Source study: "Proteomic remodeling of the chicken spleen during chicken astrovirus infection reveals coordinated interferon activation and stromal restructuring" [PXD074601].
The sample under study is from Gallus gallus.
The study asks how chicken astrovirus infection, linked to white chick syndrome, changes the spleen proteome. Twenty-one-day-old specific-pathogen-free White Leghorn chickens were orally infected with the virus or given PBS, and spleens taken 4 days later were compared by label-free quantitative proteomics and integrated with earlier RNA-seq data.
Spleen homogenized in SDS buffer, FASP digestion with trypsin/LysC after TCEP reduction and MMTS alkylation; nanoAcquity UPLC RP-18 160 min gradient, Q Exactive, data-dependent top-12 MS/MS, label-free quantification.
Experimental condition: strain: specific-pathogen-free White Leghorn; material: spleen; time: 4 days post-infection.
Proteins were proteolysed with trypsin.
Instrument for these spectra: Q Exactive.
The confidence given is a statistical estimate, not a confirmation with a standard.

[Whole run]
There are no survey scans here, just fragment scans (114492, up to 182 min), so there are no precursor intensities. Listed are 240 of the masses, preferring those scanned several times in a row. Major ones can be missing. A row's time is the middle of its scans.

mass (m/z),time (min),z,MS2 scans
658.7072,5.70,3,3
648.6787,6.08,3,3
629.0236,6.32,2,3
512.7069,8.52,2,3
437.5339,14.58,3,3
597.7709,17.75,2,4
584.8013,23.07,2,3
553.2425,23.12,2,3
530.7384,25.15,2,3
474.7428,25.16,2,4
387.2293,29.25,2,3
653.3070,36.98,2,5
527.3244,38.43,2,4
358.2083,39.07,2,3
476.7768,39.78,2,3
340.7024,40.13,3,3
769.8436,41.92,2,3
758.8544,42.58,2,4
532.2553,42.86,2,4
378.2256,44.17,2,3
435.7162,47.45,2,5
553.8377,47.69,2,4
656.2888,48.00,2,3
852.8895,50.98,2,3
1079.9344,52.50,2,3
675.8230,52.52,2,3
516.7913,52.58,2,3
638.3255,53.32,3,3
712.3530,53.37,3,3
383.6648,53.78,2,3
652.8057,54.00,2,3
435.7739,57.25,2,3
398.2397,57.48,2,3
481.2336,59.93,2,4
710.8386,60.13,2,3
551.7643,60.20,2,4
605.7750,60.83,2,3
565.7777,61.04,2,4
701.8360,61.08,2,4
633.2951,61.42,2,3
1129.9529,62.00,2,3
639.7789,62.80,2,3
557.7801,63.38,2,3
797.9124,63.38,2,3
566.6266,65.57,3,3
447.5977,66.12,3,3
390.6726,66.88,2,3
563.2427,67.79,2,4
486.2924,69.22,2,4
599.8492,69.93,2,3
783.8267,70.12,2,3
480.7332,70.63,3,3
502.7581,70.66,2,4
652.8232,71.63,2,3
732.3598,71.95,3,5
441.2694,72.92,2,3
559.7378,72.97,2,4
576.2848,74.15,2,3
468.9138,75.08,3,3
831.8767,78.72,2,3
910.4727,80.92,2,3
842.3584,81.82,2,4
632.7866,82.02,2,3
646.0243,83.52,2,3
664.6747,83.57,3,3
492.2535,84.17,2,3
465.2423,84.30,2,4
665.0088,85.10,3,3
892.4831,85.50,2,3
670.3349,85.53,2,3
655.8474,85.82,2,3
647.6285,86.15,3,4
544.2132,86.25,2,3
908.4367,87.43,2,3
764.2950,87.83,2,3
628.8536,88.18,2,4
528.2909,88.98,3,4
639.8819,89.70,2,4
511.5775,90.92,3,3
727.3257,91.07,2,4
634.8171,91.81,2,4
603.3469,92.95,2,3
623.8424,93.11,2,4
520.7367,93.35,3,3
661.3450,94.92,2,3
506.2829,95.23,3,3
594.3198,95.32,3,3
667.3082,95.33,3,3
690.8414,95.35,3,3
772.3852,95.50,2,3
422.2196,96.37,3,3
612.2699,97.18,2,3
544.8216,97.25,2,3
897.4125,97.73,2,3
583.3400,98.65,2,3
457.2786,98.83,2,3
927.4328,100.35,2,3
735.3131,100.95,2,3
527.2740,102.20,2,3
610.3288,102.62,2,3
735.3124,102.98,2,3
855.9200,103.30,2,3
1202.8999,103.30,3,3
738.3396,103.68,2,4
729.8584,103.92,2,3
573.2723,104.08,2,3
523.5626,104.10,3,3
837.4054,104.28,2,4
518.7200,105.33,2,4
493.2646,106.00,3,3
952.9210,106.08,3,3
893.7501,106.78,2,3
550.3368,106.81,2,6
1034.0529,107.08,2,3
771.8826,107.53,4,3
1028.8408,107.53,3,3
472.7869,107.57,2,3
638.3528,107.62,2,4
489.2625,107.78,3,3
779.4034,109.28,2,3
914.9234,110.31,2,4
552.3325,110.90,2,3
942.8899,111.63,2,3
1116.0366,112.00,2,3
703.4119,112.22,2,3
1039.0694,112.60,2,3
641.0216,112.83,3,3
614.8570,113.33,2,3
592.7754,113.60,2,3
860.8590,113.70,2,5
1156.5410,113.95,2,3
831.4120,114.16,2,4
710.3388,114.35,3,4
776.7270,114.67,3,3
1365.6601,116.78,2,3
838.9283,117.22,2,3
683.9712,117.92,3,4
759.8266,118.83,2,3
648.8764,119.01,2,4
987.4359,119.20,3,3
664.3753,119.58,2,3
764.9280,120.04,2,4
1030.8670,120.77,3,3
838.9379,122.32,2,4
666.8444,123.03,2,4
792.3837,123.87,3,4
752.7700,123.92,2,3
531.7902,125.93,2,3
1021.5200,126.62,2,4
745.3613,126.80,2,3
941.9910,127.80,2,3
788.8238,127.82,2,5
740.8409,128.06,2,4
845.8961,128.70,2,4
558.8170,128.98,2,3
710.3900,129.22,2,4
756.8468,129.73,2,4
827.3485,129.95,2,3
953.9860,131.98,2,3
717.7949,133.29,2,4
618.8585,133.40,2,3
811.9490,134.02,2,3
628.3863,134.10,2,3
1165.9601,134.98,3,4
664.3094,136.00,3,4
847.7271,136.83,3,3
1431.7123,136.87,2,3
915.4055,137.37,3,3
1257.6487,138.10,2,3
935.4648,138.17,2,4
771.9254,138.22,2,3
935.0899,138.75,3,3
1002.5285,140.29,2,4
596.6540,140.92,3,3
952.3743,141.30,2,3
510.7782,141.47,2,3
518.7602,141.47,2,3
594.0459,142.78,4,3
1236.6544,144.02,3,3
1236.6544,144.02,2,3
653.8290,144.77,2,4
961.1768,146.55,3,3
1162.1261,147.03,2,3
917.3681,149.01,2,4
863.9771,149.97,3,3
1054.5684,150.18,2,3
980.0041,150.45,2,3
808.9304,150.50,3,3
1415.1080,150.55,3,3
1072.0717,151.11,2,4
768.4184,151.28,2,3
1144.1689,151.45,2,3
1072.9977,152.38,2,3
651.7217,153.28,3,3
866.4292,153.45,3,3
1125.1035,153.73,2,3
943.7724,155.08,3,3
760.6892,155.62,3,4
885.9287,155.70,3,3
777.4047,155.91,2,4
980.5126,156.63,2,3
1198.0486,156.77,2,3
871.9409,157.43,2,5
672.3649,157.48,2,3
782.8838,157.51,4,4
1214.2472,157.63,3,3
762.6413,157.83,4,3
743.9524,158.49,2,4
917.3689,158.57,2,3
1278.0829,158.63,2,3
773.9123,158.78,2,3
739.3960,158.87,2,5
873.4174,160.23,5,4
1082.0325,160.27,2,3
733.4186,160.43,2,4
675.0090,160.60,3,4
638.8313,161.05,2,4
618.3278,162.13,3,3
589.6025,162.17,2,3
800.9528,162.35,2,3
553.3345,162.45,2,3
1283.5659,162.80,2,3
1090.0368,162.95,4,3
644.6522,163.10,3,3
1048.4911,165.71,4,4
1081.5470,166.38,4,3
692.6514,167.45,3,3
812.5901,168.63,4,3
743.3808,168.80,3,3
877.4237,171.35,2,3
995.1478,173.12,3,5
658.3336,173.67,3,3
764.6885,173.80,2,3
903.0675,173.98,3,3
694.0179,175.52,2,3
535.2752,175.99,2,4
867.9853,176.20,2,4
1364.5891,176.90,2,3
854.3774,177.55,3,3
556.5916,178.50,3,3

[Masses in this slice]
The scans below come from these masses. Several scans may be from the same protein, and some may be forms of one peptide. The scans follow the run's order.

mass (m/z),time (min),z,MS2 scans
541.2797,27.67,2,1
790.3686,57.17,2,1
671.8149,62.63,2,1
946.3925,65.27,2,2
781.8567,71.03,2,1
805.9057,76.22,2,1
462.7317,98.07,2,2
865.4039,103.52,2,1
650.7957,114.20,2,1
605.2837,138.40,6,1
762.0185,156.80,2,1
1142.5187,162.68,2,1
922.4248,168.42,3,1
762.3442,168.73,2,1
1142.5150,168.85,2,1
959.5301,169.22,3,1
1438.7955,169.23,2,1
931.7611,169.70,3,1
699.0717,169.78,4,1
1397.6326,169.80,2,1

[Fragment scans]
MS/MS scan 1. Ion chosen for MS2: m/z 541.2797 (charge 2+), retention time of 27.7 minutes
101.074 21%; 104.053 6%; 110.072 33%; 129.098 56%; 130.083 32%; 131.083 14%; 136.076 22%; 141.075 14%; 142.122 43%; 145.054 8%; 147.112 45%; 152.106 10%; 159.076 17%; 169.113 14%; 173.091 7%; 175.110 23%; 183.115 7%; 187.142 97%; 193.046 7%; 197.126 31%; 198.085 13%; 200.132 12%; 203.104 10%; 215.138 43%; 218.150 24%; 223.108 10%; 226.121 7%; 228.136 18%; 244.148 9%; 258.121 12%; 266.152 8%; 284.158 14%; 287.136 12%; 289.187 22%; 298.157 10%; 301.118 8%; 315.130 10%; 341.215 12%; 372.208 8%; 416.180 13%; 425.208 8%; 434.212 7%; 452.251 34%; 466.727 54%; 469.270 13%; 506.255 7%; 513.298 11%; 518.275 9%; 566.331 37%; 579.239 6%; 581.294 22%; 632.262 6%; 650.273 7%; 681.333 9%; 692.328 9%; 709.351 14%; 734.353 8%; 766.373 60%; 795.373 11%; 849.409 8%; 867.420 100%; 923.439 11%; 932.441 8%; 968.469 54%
Explained peaks: 147.112 y1, 218.150 y2, 289.187 y3, 452.251 y4, 581.294 y5, 709.351 y6, 766.373 y7, 867.420 y8, 434.212 y8++, 968.469 y9, 215.138 b2, 692.328 y6-NH3, 849.409 y8-H2O, 425.208 y8-H2O++, 197.126 b2-H2O, 187.142 a2, 203.104 internal TT, 315.130 internal GQE, 416.180 internal TGQE, 136.076 Imm-Y
Proposed sequence: ITTGQEYAAK
Confidence: high, 99%
Another precursor seems to contribute: ASGANYSFHK (2+, m/z 541.26): 159.076 b2, 287.136 b4, 518.275 y4, 681.333 y5, 795.373 y6, 923.439 y8

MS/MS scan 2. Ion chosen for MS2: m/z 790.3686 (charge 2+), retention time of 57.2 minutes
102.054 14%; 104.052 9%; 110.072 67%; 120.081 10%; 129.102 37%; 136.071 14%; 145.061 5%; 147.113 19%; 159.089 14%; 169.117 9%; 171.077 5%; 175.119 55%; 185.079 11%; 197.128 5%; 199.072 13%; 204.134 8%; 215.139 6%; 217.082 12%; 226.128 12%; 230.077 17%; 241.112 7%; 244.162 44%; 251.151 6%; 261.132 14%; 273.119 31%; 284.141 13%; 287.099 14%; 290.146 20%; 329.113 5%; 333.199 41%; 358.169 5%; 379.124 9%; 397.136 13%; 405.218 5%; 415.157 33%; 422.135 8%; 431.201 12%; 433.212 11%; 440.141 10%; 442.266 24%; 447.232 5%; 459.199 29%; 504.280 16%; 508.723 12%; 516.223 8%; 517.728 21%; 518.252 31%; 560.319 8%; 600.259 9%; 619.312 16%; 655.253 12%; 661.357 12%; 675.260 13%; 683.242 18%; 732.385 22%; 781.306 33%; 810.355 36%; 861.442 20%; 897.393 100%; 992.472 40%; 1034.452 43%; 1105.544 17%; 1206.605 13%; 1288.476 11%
Explained peaks: 147.113 y1, 204.134 y2, 504.280 y5, 619.312 y6, 732.385 y7, 992.472 y9, 1206.605 y11, 230.077 b2, 287.099 b3, 129.102 y1-H2O, 102.054 Imm-E, 104.052 Imm-M
Proposed sequence: DNGSTLMEIDGDKGK
Confidence: high, 99%

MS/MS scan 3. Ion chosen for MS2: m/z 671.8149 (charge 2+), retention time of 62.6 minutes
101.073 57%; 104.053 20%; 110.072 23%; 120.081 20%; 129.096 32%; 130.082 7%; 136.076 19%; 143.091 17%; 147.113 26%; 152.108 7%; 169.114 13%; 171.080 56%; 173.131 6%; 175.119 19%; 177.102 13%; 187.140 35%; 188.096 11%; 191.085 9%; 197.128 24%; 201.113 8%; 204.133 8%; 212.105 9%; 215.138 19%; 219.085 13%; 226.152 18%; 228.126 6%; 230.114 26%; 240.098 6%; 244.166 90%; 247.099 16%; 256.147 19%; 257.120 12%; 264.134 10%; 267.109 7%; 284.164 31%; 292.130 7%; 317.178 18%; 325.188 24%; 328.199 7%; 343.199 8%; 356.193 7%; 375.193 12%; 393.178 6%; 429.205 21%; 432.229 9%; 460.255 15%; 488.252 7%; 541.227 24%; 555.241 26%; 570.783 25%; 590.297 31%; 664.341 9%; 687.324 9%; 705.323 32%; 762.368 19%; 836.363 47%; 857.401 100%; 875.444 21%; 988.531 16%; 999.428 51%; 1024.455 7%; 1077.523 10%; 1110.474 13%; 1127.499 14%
Explained peaks: 147.113 y1, 244.166 y2, 432.229 y4, 590.297 y6, 705.323 y7, 836.363 y8, 999.428 y9, 1127.499 y10, 215.138 b2, 343.199 b3, 1110.474 y10-NH3, 555.241 y10-H2O++, 197.128 b2-H2O, 325.188 b3-H2O, 488.252 b4-H2O, 393.178 internal TQY, 104.053 Imm-M, 136.076 Imm-Y
Proposed sequence: LTQYMDGTGMPK via the M+1 peak
Confidence: high, 99%

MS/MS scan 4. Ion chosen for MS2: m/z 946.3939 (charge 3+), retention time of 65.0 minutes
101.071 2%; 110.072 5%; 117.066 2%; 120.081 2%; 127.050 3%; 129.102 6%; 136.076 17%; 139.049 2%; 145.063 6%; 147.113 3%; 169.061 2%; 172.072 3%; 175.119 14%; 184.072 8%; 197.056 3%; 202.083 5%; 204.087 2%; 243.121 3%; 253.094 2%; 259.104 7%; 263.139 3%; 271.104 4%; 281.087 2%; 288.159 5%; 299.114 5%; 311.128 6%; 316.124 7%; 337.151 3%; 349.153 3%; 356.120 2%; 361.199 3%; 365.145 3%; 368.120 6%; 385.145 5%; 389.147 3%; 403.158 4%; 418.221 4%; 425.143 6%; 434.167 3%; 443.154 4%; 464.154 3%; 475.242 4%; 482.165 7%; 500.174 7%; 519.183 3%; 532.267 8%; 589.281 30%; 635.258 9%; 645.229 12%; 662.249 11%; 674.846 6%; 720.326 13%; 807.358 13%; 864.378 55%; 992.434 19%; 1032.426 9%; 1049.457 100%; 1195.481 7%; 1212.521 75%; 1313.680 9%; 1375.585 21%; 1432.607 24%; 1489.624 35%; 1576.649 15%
Explained peaks: no ion series assigned
Proposed sequence: no peptide assigned
Seems to contain ions of: GSGNSGGYYGQGSMGGGGWR (2+, m/z 946.39): 175.119 y1, 202.083 b3, 316.124 b4, 361.199 y2, 403.158 b5, 418.221 y3, 475.242 y4, 532.267 y5, 589.281 y6, 720.326 y7, 807.358 y8, 864.378 y9, 992.434 y10, 1049.457 y11, 1212.521 y12, 1375.585 y13, 1432.607 y14, 1489.624 y15

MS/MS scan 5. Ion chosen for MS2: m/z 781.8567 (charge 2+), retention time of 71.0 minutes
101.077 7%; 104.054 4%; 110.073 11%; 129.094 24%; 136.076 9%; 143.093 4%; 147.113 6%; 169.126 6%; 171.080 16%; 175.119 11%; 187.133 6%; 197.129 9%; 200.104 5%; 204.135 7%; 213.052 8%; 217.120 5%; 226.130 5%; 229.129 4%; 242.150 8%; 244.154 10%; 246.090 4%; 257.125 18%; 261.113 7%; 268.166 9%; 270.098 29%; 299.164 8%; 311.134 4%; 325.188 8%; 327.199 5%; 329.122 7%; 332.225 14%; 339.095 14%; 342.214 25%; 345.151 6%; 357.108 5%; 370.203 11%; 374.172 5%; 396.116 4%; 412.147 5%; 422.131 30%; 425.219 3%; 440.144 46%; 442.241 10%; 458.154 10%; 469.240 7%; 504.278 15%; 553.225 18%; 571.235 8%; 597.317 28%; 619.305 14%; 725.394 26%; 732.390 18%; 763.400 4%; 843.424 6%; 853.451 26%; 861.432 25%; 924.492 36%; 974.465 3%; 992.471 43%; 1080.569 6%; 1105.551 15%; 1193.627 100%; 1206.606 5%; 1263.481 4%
Relative to scan 2, the neutral mass is about 17.02 Da lighter. The peaks in common include that scan's y1, y2, y5, y6, y7, y9 and y11. Shifted by that mass: scan 2's b2 to 213.052.
Explained peaks: 147.113 y1, 204.135 y2, 332.225 y3, 504.278 y5, 619.305 y6, 732.390 y7, 861.432 y8, 992.471 y9, 1105.551 y10, 1206.606 y11, 213.052 b2, 357.108 b4, 458.154 b5, 571.235 b6, 843.424 y8-H2O, 974.465 y9-H2O, 339.095 b4-H2O, 440.144 b5-H2O, 553.225 b6-H2O, 374.172 internal LME, 104.054 Imm-M
Proposed sequence: DN[Ammonia-loss]GSTLMEIDGDKGK
Confidence: medium, 70%
Close rivals: something unlisted - very low, 30%

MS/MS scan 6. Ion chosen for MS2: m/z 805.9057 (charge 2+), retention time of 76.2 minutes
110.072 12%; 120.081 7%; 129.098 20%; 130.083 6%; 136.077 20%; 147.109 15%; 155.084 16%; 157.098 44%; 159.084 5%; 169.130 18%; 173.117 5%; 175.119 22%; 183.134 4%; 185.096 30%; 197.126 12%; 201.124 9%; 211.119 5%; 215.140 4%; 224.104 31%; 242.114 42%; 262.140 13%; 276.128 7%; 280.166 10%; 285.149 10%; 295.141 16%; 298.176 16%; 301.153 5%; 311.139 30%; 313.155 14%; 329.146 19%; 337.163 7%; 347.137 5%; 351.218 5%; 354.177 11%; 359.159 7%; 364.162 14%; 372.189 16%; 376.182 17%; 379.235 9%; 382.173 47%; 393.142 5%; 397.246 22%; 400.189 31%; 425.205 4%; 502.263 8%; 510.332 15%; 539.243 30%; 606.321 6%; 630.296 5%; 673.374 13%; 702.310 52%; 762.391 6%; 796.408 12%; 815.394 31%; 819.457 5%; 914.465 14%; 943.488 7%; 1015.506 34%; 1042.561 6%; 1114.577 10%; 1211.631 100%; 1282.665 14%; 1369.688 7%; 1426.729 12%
Explained peaks: 262.140 y2, 376.182 y3, 539.243 y4, 702.310 y5, 815.394 y6, 914.465 y7, 1015.506 y8, 1114.577 y9, 1211.631 y10, 606.321 y10++, 1282.665 y11, 1369.688 y12, 1426.729 y13, 762.391 y14++, 185.096 b2, 242.114 b3, 329.146 b4, 400.189 b5, 796.408 b9, 359.159 y3-NH3, 224.104 b3-H2O, 311.139 b4-H2O, 382.173 b5-H2O, 157.098 a2, 301.153 a4, 372.189 a5, 201.124 internal VT, 280.166 internal PVT-H2O, 298.176 internal PVT, 393.142 internal YND, 397.246 internal PVTV, 510.332 internal PVTVI, 136.077 Imm-Y
Proposed sequence: SPGSAPVTVIYYNDK
Confidence: high, 99%

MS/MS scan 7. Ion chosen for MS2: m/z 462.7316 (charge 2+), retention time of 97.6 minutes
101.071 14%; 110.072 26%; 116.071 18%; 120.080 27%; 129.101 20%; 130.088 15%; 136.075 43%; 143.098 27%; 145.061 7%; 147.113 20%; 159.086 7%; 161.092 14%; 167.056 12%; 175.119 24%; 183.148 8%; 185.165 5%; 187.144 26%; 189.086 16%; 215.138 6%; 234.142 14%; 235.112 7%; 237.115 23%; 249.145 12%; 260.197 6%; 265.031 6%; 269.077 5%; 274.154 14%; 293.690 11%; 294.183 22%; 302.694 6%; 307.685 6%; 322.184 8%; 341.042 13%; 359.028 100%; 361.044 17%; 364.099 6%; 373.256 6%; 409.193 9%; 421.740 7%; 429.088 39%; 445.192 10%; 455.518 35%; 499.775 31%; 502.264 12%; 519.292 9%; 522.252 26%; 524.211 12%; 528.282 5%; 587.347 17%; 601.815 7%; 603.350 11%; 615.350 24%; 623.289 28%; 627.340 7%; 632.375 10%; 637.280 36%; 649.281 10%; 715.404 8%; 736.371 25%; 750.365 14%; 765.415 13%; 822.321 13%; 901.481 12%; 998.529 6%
Explained peaks: 147.113 y1, 260.197 y2, 409.193 y3, 524.211 y4, 623.289 y5, 736.371 y6, 189.086 b2, 129.101 y1-H2O, 130.088 y1-NH3, 161.092 a2
Proposed sequence: STIVDC[Methylthio]LK
Confidence: fairly high, 90%

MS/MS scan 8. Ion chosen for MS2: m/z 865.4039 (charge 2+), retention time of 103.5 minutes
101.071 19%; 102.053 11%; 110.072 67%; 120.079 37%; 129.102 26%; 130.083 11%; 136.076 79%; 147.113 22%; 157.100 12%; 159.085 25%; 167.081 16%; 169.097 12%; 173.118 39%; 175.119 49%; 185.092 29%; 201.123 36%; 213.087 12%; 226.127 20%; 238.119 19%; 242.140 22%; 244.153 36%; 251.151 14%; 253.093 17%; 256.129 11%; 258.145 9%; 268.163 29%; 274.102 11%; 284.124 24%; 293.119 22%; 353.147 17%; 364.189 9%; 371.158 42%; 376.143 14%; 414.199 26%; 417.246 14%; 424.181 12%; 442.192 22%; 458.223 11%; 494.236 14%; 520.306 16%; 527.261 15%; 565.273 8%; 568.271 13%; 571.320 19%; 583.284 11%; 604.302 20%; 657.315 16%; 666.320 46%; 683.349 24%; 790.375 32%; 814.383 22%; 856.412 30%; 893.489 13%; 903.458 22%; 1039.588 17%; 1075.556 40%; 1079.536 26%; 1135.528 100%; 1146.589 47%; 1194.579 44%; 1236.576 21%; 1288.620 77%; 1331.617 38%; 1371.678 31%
Explained peaks: no ion series assigned
Proposed sequence: no peptide assigned

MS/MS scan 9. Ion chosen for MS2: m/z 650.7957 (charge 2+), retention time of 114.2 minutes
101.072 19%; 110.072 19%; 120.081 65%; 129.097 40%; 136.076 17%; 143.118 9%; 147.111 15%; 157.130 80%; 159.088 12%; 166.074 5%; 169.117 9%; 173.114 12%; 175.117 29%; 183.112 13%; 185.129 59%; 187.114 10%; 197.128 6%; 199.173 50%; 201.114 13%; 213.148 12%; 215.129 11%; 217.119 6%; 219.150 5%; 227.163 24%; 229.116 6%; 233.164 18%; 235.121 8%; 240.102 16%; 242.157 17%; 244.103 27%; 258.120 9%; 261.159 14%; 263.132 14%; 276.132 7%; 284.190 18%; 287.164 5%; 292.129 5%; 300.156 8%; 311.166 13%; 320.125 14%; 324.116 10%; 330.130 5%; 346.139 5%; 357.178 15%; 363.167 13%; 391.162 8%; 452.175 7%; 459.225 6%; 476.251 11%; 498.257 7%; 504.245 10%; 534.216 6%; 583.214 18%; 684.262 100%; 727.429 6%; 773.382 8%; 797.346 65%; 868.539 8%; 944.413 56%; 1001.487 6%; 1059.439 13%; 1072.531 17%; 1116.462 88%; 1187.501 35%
Explained peaks: 175.117 y1, 324.116 y2, 452.175 y3, 583.214 y4, 684.262 y5, 797.346 y6, 944.413 y7, 1059.439 y8, 1116.462 y9, 1187.501 y10, 185.129 b2, 357.178 b4, 504.245 b5, 476.251 a5, 233.164 internal FI-CO, 261.159 internal FI, 320.125 internal GDF, 391.162 internal AGDF, 101.072 Imm-Q, 120.081 Imm-F
Proposed sequence: LAGDFITMQC[Methylthio]R
Confidence: high, 99%

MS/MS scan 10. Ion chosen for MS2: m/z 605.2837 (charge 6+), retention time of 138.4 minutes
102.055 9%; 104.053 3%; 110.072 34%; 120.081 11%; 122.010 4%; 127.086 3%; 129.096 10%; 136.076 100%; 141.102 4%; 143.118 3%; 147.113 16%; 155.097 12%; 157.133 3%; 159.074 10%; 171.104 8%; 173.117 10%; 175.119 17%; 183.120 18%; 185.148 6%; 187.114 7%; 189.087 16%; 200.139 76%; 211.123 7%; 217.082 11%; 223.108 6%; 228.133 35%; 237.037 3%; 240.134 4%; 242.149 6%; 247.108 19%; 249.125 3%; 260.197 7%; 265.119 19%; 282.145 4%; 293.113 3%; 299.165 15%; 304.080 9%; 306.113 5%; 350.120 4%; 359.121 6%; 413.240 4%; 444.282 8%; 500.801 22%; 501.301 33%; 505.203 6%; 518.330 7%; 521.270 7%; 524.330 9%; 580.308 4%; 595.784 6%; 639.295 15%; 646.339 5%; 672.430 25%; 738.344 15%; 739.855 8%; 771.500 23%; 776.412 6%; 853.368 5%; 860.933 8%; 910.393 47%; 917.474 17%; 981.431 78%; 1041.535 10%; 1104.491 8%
Explained peaks: 175.119 y1, 524.330 y4, 776.412 y6, 1041.535 y8, 521.270 y8++, 646.339 y10++, 860.933 y14++, 917.474 y15++, 293.113 b2, 102.055 a1, 265.119 a2, 110.072 Imm-H, 136.076 Imm-Y
Proposed sequence: EYYSEADASHC[Methylthio]IHQILESVNHIHQHDIVHR
Confidence: fairly high, 90%

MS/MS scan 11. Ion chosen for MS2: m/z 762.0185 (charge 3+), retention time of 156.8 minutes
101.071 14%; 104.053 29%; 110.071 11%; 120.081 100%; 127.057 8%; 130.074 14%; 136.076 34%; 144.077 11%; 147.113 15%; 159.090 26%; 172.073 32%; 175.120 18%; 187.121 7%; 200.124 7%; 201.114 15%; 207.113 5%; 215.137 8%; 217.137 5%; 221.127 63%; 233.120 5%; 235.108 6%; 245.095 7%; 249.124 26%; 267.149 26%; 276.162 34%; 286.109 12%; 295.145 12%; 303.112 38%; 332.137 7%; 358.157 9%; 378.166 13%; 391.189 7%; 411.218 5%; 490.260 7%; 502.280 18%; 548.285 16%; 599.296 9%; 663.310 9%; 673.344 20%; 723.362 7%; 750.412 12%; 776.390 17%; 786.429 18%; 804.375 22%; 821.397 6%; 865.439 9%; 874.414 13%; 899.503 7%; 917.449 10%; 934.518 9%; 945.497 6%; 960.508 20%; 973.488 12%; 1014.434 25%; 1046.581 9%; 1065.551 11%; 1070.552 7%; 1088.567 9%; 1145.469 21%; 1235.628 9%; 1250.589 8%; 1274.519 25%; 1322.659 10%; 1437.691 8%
Explained peaks: 147.113 y1, 411.218 y3, 548.285 y4, 663.310 y5, 776.390 y6, 960.508 y8, 1088.567 y9, 1235.628 y10, 1322.659 y11, 1437.691 y12, 172.073 b2, 303.112 b3, 1070.552 y9-H2O, 144.077 a2, 207.113 internal SF-CO, 235.108 internal SF, 358.157 internal IED, 101.071 Imm-Q, 104.053 Imm-M, 110.071 Imm-H, 120.081 Imm-F, 136.076 Imm-Y, 159.090 Imm-W
Proposed sequence: NGMIEDWDSFQAILDHTYK via the M+1 peak
Confidence: high, 99%

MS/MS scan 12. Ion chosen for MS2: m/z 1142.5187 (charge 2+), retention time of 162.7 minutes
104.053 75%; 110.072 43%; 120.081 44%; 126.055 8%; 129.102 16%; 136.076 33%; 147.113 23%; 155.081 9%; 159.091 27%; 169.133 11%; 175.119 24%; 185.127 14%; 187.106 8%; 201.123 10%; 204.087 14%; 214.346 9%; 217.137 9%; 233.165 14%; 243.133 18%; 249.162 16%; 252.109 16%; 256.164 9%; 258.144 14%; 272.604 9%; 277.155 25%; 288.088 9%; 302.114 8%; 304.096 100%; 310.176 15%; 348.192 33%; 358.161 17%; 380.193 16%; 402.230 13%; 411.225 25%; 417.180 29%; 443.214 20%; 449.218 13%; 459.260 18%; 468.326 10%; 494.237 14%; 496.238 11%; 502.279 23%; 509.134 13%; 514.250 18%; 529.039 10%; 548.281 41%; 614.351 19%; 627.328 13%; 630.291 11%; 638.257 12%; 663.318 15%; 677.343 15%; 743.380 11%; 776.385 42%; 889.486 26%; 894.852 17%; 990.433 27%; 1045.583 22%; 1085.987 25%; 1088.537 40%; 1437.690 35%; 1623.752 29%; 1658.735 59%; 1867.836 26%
Explained peaks: 147.113 y1, 310.176 y2, 411.225 y3, 548.281 y4, 663.318 y5, 776.385 y6, 889.486 y7, 1437.690 y12, 1623.752 y13, 1867.836 y15, 304.096 b3, 417.180 b4, 129.102 y1-H2O, 185.127 internal AI, 243.133 internal IE, 302.114 internal DW, 358.161 internal IED, 104.053 Imm-M, 110.072 Imm-H, 120.081 Imm-F, 136.076 Imm-Y, 159.091 Imm-W
Proposed sequence: N[Deamidated]GMIEDWDSFQAILDHTYK
Confidence: fairly high, 90%

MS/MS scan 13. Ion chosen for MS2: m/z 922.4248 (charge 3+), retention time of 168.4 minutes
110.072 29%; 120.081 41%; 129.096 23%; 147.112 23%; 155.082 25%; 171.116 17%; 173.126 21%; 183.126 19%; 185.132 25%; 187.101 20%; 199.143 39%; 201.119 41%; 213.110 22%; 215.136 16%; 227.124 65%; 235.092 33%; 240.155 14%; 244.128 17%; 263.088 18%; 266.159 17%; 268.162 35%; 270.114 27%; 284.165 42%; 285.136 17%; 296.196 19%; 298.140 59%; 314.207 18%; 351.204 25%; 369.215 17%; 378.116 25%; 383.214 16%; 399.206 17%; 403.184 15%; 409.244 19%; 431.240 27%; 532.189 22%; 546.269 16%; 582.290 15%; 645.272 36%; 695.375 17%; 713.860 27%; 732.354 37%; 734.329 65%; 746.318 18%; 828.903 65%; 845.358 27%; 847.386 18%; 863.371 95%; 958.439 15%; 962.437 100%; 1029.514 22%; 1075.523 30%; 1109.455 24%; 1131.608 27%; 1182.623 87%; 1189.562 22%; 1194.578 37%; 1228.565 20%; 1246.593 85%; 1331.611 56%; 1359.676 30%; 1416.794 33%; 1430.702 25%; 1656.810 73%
Explained peaks: 147.112 y1, 431.240 y3, 546.269 y4, 734.329 y6, 863.371 y7, 962.437 y8, 1075.523 y9, 1189.562 y10, 1246.593 y11, 1359.676 y12, 1430.702 y13, 1656.810 y15, 828.903 y15++, 1194.578 y22++, 263.088 b2, 378.116 b3, 532.189 b5, 645.272 b6, 746.318 b7, 1109.455 b10, 266.159 y2-H2O, 845.358 y7-H2O, 1228.565 y11-H2O, 958.439 y17-NH3++, 235.092 a2, 155.082 internal PG, 285.136 internal FH, 298.140 internal PEA, 369.215 internal PGLT, 582.290 internal PEALGN, 110.072 Imm-H, 120.081 Imm-F
Proposed sequence: IC[Methylthio]DPGLTSFEPEALGNLVEGMDFHK
Confidence: high, 99%

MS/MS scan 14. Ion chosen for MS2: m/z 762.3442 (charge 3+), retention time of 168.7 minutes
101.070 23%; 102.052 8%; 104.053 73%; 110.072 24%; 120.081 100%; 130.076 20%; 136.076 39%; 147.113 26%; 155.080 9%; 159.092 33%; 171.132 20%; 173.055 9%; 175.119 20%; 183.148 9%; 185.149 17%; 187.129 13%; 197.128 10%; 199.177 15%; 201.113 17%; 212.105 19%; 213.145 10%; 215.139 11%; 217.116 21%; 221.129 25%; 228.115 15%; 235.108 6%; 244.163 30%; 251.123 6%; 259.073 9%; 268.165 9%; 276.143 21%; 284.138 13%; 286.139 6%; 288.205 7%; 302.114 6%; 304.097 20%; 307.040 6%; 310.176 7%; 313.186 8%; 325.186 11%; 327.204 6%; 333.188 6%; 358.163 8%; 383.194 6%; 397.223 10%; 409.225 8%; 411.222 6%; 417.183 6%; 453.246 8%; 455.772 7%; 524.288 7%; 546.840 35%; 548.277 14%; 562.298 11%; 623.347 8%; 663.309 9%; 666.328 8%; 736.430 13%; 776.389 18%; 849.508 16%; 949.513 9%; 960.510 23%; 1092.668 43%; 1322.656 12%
Explained peaks: 147.113 y1, 310.176 y2, 411.222 y3, 548.277 y4, 663.309 y5, 776.389 y6, 960.510 y8, 1322.656 y11, 173.055 b2, 304.097 b3, 417.183 b4, 313.186 internal QAI, 358.163 internal IED, 101.070 Imm-Q, 104.053 Imm-M, 110.072 Imm-H, 120.081 Imm-F, 136.076 Imm-Y, 159.092 Imm-W
Proposed sequence: N[Deamidated]GMIEDWDSFQAILDHTYK via the M+1 peak
Confidence: fairly high, 90%

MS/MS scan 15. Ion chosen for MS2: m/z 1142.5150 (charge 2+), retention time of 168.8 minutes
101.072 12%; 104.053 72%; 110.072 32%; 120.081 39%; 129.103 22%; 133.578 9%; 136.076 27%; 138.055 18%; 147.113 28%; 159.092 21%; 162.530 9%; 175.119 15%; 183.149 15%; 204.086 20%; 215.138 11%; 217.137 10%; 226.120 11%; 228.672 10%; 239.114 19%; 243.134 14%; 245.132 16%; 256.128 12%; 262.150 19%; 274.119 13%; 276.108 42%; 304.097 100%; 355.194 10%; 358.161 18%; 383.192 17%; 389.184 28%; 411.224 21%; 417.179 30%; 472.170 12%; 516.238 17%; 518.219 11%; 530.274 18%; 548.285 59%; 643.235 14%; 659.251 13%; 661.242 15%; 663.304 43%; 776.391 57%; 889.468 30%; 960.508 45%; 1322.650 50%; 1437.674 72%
The same precursor as scan 12, but 6 min later. Shared peaks include scan 12's b4, y1, y3, y4, y5, y6, y7 and y12.
Explained peaks: 147.113 y1, 411.224 y3, 548.285 y4, 663.304 y5, 776.391 y6, 889.468 y7, 960.508 y8, 1322.650 y11, 1437.674 y12, 304.097 b3, 417.179 b4, 661.242 b6, 129.103 y1-H2O, 530.274 y4-H2O, 643.235 b6-H2O, 389.184 a4, 215.138 internal IE-CO, 217.137 internal MI-CO, 239.114 internal HT, 243.134 internal IE, 245.132 internal MI, 358.161 internal IED, 101.072 Imm-Q, 104.053 Imm-M, 110.072 Imm-H, 120.081 Imm-F, 136.076 Imm-Y, 159.092 Imm-W
Proposed sequence: N[Deamidated]GMIEDWDSFQAILDHTYK
Confidence: fairly high, 95%

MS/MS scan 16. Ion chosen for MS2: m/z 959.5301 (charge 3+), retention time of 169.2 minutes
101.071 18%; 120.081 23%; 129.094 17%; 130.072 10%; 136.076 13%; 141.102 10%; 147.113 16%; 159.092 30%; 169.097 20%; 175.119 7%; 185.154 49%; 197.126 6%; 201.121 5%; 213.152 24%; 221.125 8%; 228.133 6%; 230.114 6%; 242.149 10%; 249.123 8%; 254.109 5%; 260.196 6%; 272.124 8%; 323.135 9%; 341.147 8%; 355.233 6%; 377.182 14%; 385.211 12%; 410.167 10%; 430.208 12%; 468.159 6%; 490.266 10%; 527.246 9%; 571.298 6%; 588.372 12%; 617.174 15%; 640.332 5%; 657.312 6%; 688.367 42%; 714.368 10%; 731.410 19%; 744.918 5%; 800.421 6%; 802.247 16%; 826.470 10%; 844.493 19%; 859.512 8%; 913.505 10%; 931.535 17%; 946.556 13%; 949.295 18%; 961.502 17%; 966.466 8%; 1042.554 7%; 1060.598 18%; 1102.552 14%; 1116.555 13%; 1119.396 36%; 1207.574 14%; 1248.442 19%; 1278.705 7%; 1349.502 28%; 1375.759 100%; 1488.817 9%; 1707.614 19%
Explained peaks: 147.113 y1, 260.196 y2, 588.372 y5, 946.556 y9, 1060.598 y10, 1278.705 y12, 1375.759 y13, 744.918 y14++, 249.123 b2, 377.182 b3, 490.266 b4, 731.410 b6, 844.493 b7, 913.505 b8-H2O, 221.125 a2, 272.124 internal SPS, 355.233 internal LQL, 385.211 internal LSPS, 430.208 internal PAFN, 101.071 Imm-Q, 120.081 Imm-F
Proposed sequence: TFQLQLLSPSSSVIPAFNSGTITQVIK
Confidence: high, 99%

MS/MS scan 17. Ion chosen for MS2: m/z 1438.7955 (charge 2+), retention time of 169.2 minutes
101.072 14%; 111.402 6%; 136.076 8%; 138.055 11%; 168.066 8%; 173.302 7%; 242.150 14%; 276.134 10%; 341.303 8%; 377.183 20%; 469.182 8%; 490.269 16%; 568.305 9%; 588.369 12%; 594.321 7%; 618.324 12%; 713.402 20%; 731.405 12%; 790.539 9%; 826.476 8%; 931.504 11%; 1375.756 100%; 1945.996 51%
The same neutral mass as scan 16, at another charge and at about the same time. The peaks in common include that scan's b3, b4, b6, y5 and y13.
Explained peaks: 588.369 y5, 1375.756 y13, 377.183 b3, 490.269 b4, 618.324 b5, 731.405 b6, 713.402 b6-H2O, 826.476 b7-H2O, 242.150 internal QL, 276.134 internal FQ, 101.072 Imm-Q
Proposed sequence: TFQLQLLSPSSSVIPAFNSGTITQVIK
Confidence: low, 60%
Close rivals: something unlisted - low, 40%

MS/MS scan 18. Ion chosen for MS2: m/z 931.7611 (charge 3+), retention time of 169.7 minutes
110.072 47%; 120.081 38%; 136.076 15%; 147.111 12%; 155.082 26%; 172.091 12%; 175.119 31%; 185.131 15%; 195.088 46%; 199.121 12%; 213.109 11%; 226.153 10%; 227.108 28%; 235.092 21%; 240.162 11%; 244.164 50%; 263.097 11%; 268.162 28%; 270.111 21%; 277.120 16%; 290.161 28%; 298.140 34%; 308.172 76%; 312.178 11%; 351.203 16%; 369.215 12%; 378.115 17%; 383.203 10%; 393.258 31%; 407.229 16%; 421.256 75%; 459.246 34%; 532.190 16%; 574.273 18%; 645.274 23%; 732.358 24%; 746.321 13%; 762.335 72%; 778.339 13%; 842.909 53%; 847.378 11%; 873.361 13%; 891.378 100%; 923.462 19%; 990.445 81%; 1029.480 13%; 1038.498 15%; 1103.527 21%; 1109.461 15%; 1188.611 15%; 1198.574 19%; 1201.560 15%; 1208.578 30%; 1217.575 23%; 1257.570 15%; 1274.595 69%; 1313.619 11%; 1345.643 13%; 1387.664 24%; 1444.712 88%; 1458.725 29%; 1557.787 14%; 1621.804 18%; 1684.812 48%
Explained peaks: 175.119 y1, 312.178 y2, 459.246 y3, 574.273 y4, 762.335 y6, 891.378 y7, 990.445 y8, 1103.527 y9, 1217.575 y10, 1274.595 y11, 1458.725 y13, 1684.812 y15, 842.909 y15++, 1208.578 y22++, 378.115 b3, 532.190 b5, 645.274 b6, 746.321 b7, 1109.461 b10, 873.361 y7-H2O, 1257.570 y11-NH3, 235.092 a2, 155.082 internal PG, 277.120 internal FE, 298.140 internal PEA, 369.215 internal PGLT, 110.072 Imm-H, 120.081 Imm-F
Proposed sequence: IC[Methylthio]DPGLTSFEPEALGNLVEGMDFHR
Confidence: high, 99%

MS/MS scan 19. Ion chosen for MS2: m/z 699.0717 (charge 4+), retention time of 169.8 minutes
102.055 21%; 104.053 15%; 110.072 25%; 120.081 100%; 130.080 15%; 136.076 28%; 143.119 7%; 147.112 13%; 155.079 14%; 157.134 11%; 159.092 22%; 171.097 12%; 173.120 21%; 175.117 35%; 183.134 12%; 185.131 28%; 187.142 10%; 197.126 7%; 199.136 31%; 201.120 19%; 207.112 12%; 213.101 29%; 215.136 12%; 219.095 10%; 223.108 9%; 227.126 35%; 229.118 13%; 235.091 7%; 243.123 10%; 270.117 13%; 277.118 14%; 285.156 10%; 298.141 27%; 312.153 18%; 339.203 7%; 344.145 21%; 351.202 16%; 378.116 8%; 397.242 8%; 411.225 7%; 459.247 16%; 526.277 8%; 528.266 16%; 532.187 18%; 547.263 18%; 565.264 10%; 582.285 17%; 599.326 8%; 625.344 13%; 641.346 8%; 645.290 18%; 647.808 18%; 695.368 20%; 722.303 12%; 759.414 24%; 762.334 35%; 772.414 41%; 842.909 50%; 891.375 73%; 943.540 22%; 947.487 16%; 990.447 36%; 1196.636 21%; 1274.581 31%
Same neutral mass as scan 18, at another charge and at about the same time. Shared peaks include scan 18's b5, y1, y3, y6, y7, y8, y11 and y15++.
Explained peaks: 175.117 y1, 459.247 y3, 762.334 y6, 891.375 y7, 990.447 y8, 1274.581 y11, 842.909 y15++, 378.116 b3, 532.187 b5, 235.091 a2, 285.156 internal LGN, 298.141 internal PEA, 411.225 internal PEAL, 582.285 internal PEALGN, 102.055 Imm-E, 104.053 Imm-M, 110.072 Imm-H, 120.081 Imm-F
Proposed sequence: IC[Methylthio]DPGLTSFEPEALGNLVEGMDFHR
Confidence: fairly high, 90%

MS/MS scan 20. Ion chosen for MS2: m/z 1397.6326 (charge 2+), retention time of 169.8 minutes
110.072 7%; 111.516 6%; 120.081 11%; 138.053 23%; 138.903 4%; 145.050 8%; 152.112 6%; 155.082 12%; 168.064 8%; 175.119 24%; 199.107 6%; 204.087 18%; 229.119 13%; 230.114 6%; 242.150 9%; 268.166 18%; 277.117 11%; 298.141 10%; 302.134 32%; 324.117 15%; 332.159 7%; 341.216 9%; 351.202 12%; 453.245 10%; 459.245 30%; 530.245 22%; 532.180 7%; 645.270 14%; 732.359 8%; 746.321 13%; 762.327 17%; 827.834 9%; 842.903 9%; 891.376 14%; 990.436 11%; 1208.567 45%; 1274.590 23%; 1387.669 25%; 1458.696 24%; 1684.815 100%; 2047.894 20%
Explained peaks: 175.119 y1, 459.245 y3, 762.327 y6, 891.376 y7, 990.436 y8, 1274.590 y11, 1387.669 y12, 1458.696 y13, 1684.815 y15, 842.903 y15++, 1208.567 y22++, 532.180 b5, 645.270 b6, 746.321 b7, 155.082 internal PG, 229.119 internal VE, 242.150 internal ALG, 268.166 internal PGL, 277.117 internal FE, 110.072 Imm-H, 120.081 Imm-F
Proposed sequence: IC[Methylthio]DPGLTSFEPEALGNLVEGMDFHR via the M+1 peak
Confidence: high, 99%

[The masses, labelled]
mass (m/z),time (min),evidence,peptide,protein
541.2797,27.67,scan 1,ITTGQEYAAK,CAMK2D
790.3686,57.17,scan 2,DNGSTLMEIDGDKGK,ACTL6A
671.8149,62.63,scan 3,LTQYMDGTGMPK via the M+1 peak,CAMK2D
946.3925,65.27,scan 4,unknown,-
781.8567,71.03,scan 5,DN[Ammonia-loss]GSTLMEIDGDKGK (uncertain),"ACTL6A, if the peptide is right"
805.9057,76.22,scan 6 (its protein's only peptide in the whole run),SPGSAPVTVIYYNDK,Ig-like domain-containing protein (A0A8V0ZVP0) (rests on one peptide)
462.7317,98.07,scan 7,STIVDC[Methylthio]LK,AP1G1
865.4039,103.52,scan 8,unknown,-
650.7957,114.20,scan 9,LAGDFITMQC[Methylthio]R,ACTL6A
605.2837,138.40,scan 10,EYYSEADASHC[Methylthio]IHQILESVNHIHQHDIVHR,a variant or close relative of CAMK2D
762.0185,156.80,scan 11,NGMIEDWDSFQAILDHTYK via the M+1 peak,ACTL6A
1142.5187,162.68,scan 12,N[Deamidated]GMIEDWDSFQAILDHTYK,ACTL6A
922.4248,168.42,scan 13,IC[Methylthio]DPGLTSFEPEALGNLVEGMDFHK,a variant or close relative of CAMK2D
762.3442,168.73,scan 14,N[Deamidated]GMIEDWDSFQAILDHTYK via the M+1 peak,ACTL6A
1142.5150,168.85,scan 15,N[Deamidated]GMIEDWDSFQAILDHTYK,ACTL6A
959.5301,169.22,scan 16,TFQLQLLSPSSSVIPAFNSGTITQVIK,AP1G1
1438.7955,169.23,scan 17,TFQLQLLSPSSSVIPAFNSGTITQVIK (uncertain),"AP1G1, if the peptide is right"
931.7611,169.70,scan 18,IC[Methylthio]DPGLTSFEPEALGNLVEGMDFHR,CAMK2D
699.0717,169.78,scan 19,IC[Methylthio]DPGLTSFEPEALGNLVEGMDFHR,CAMK2D
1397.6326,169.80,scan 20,IC[Methylthio]DPGLTSFEPEALGNLVEGMDFHR via the M+1 peak,CAMK2D

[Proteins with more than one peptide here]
- Scans 1, 3, 10, 13, 18, 19 and 20: 5 peptides of Calcium/calmodulin-dependent protein kinase type II delta chain (CAMK2D, Q5ZKI0) or of its close relatives.
- Scans 2, 9, 11, 12, 14 and 15: 3 peptides of Actin like 6A (ACTL6A, A0A8V0YYJ9). These scans cover residues 46-60, 88-106 and 189-199 of its 421 residues. Scan 5 may belong here too.
- Scans 7 and 16: 2 peptides of AP-1 complex subunit gamma (AP1G1, A0A8V0Y093). These scans cover residues 348-355 and 771-797 of its 836 residues. Scan 17 may belong here too.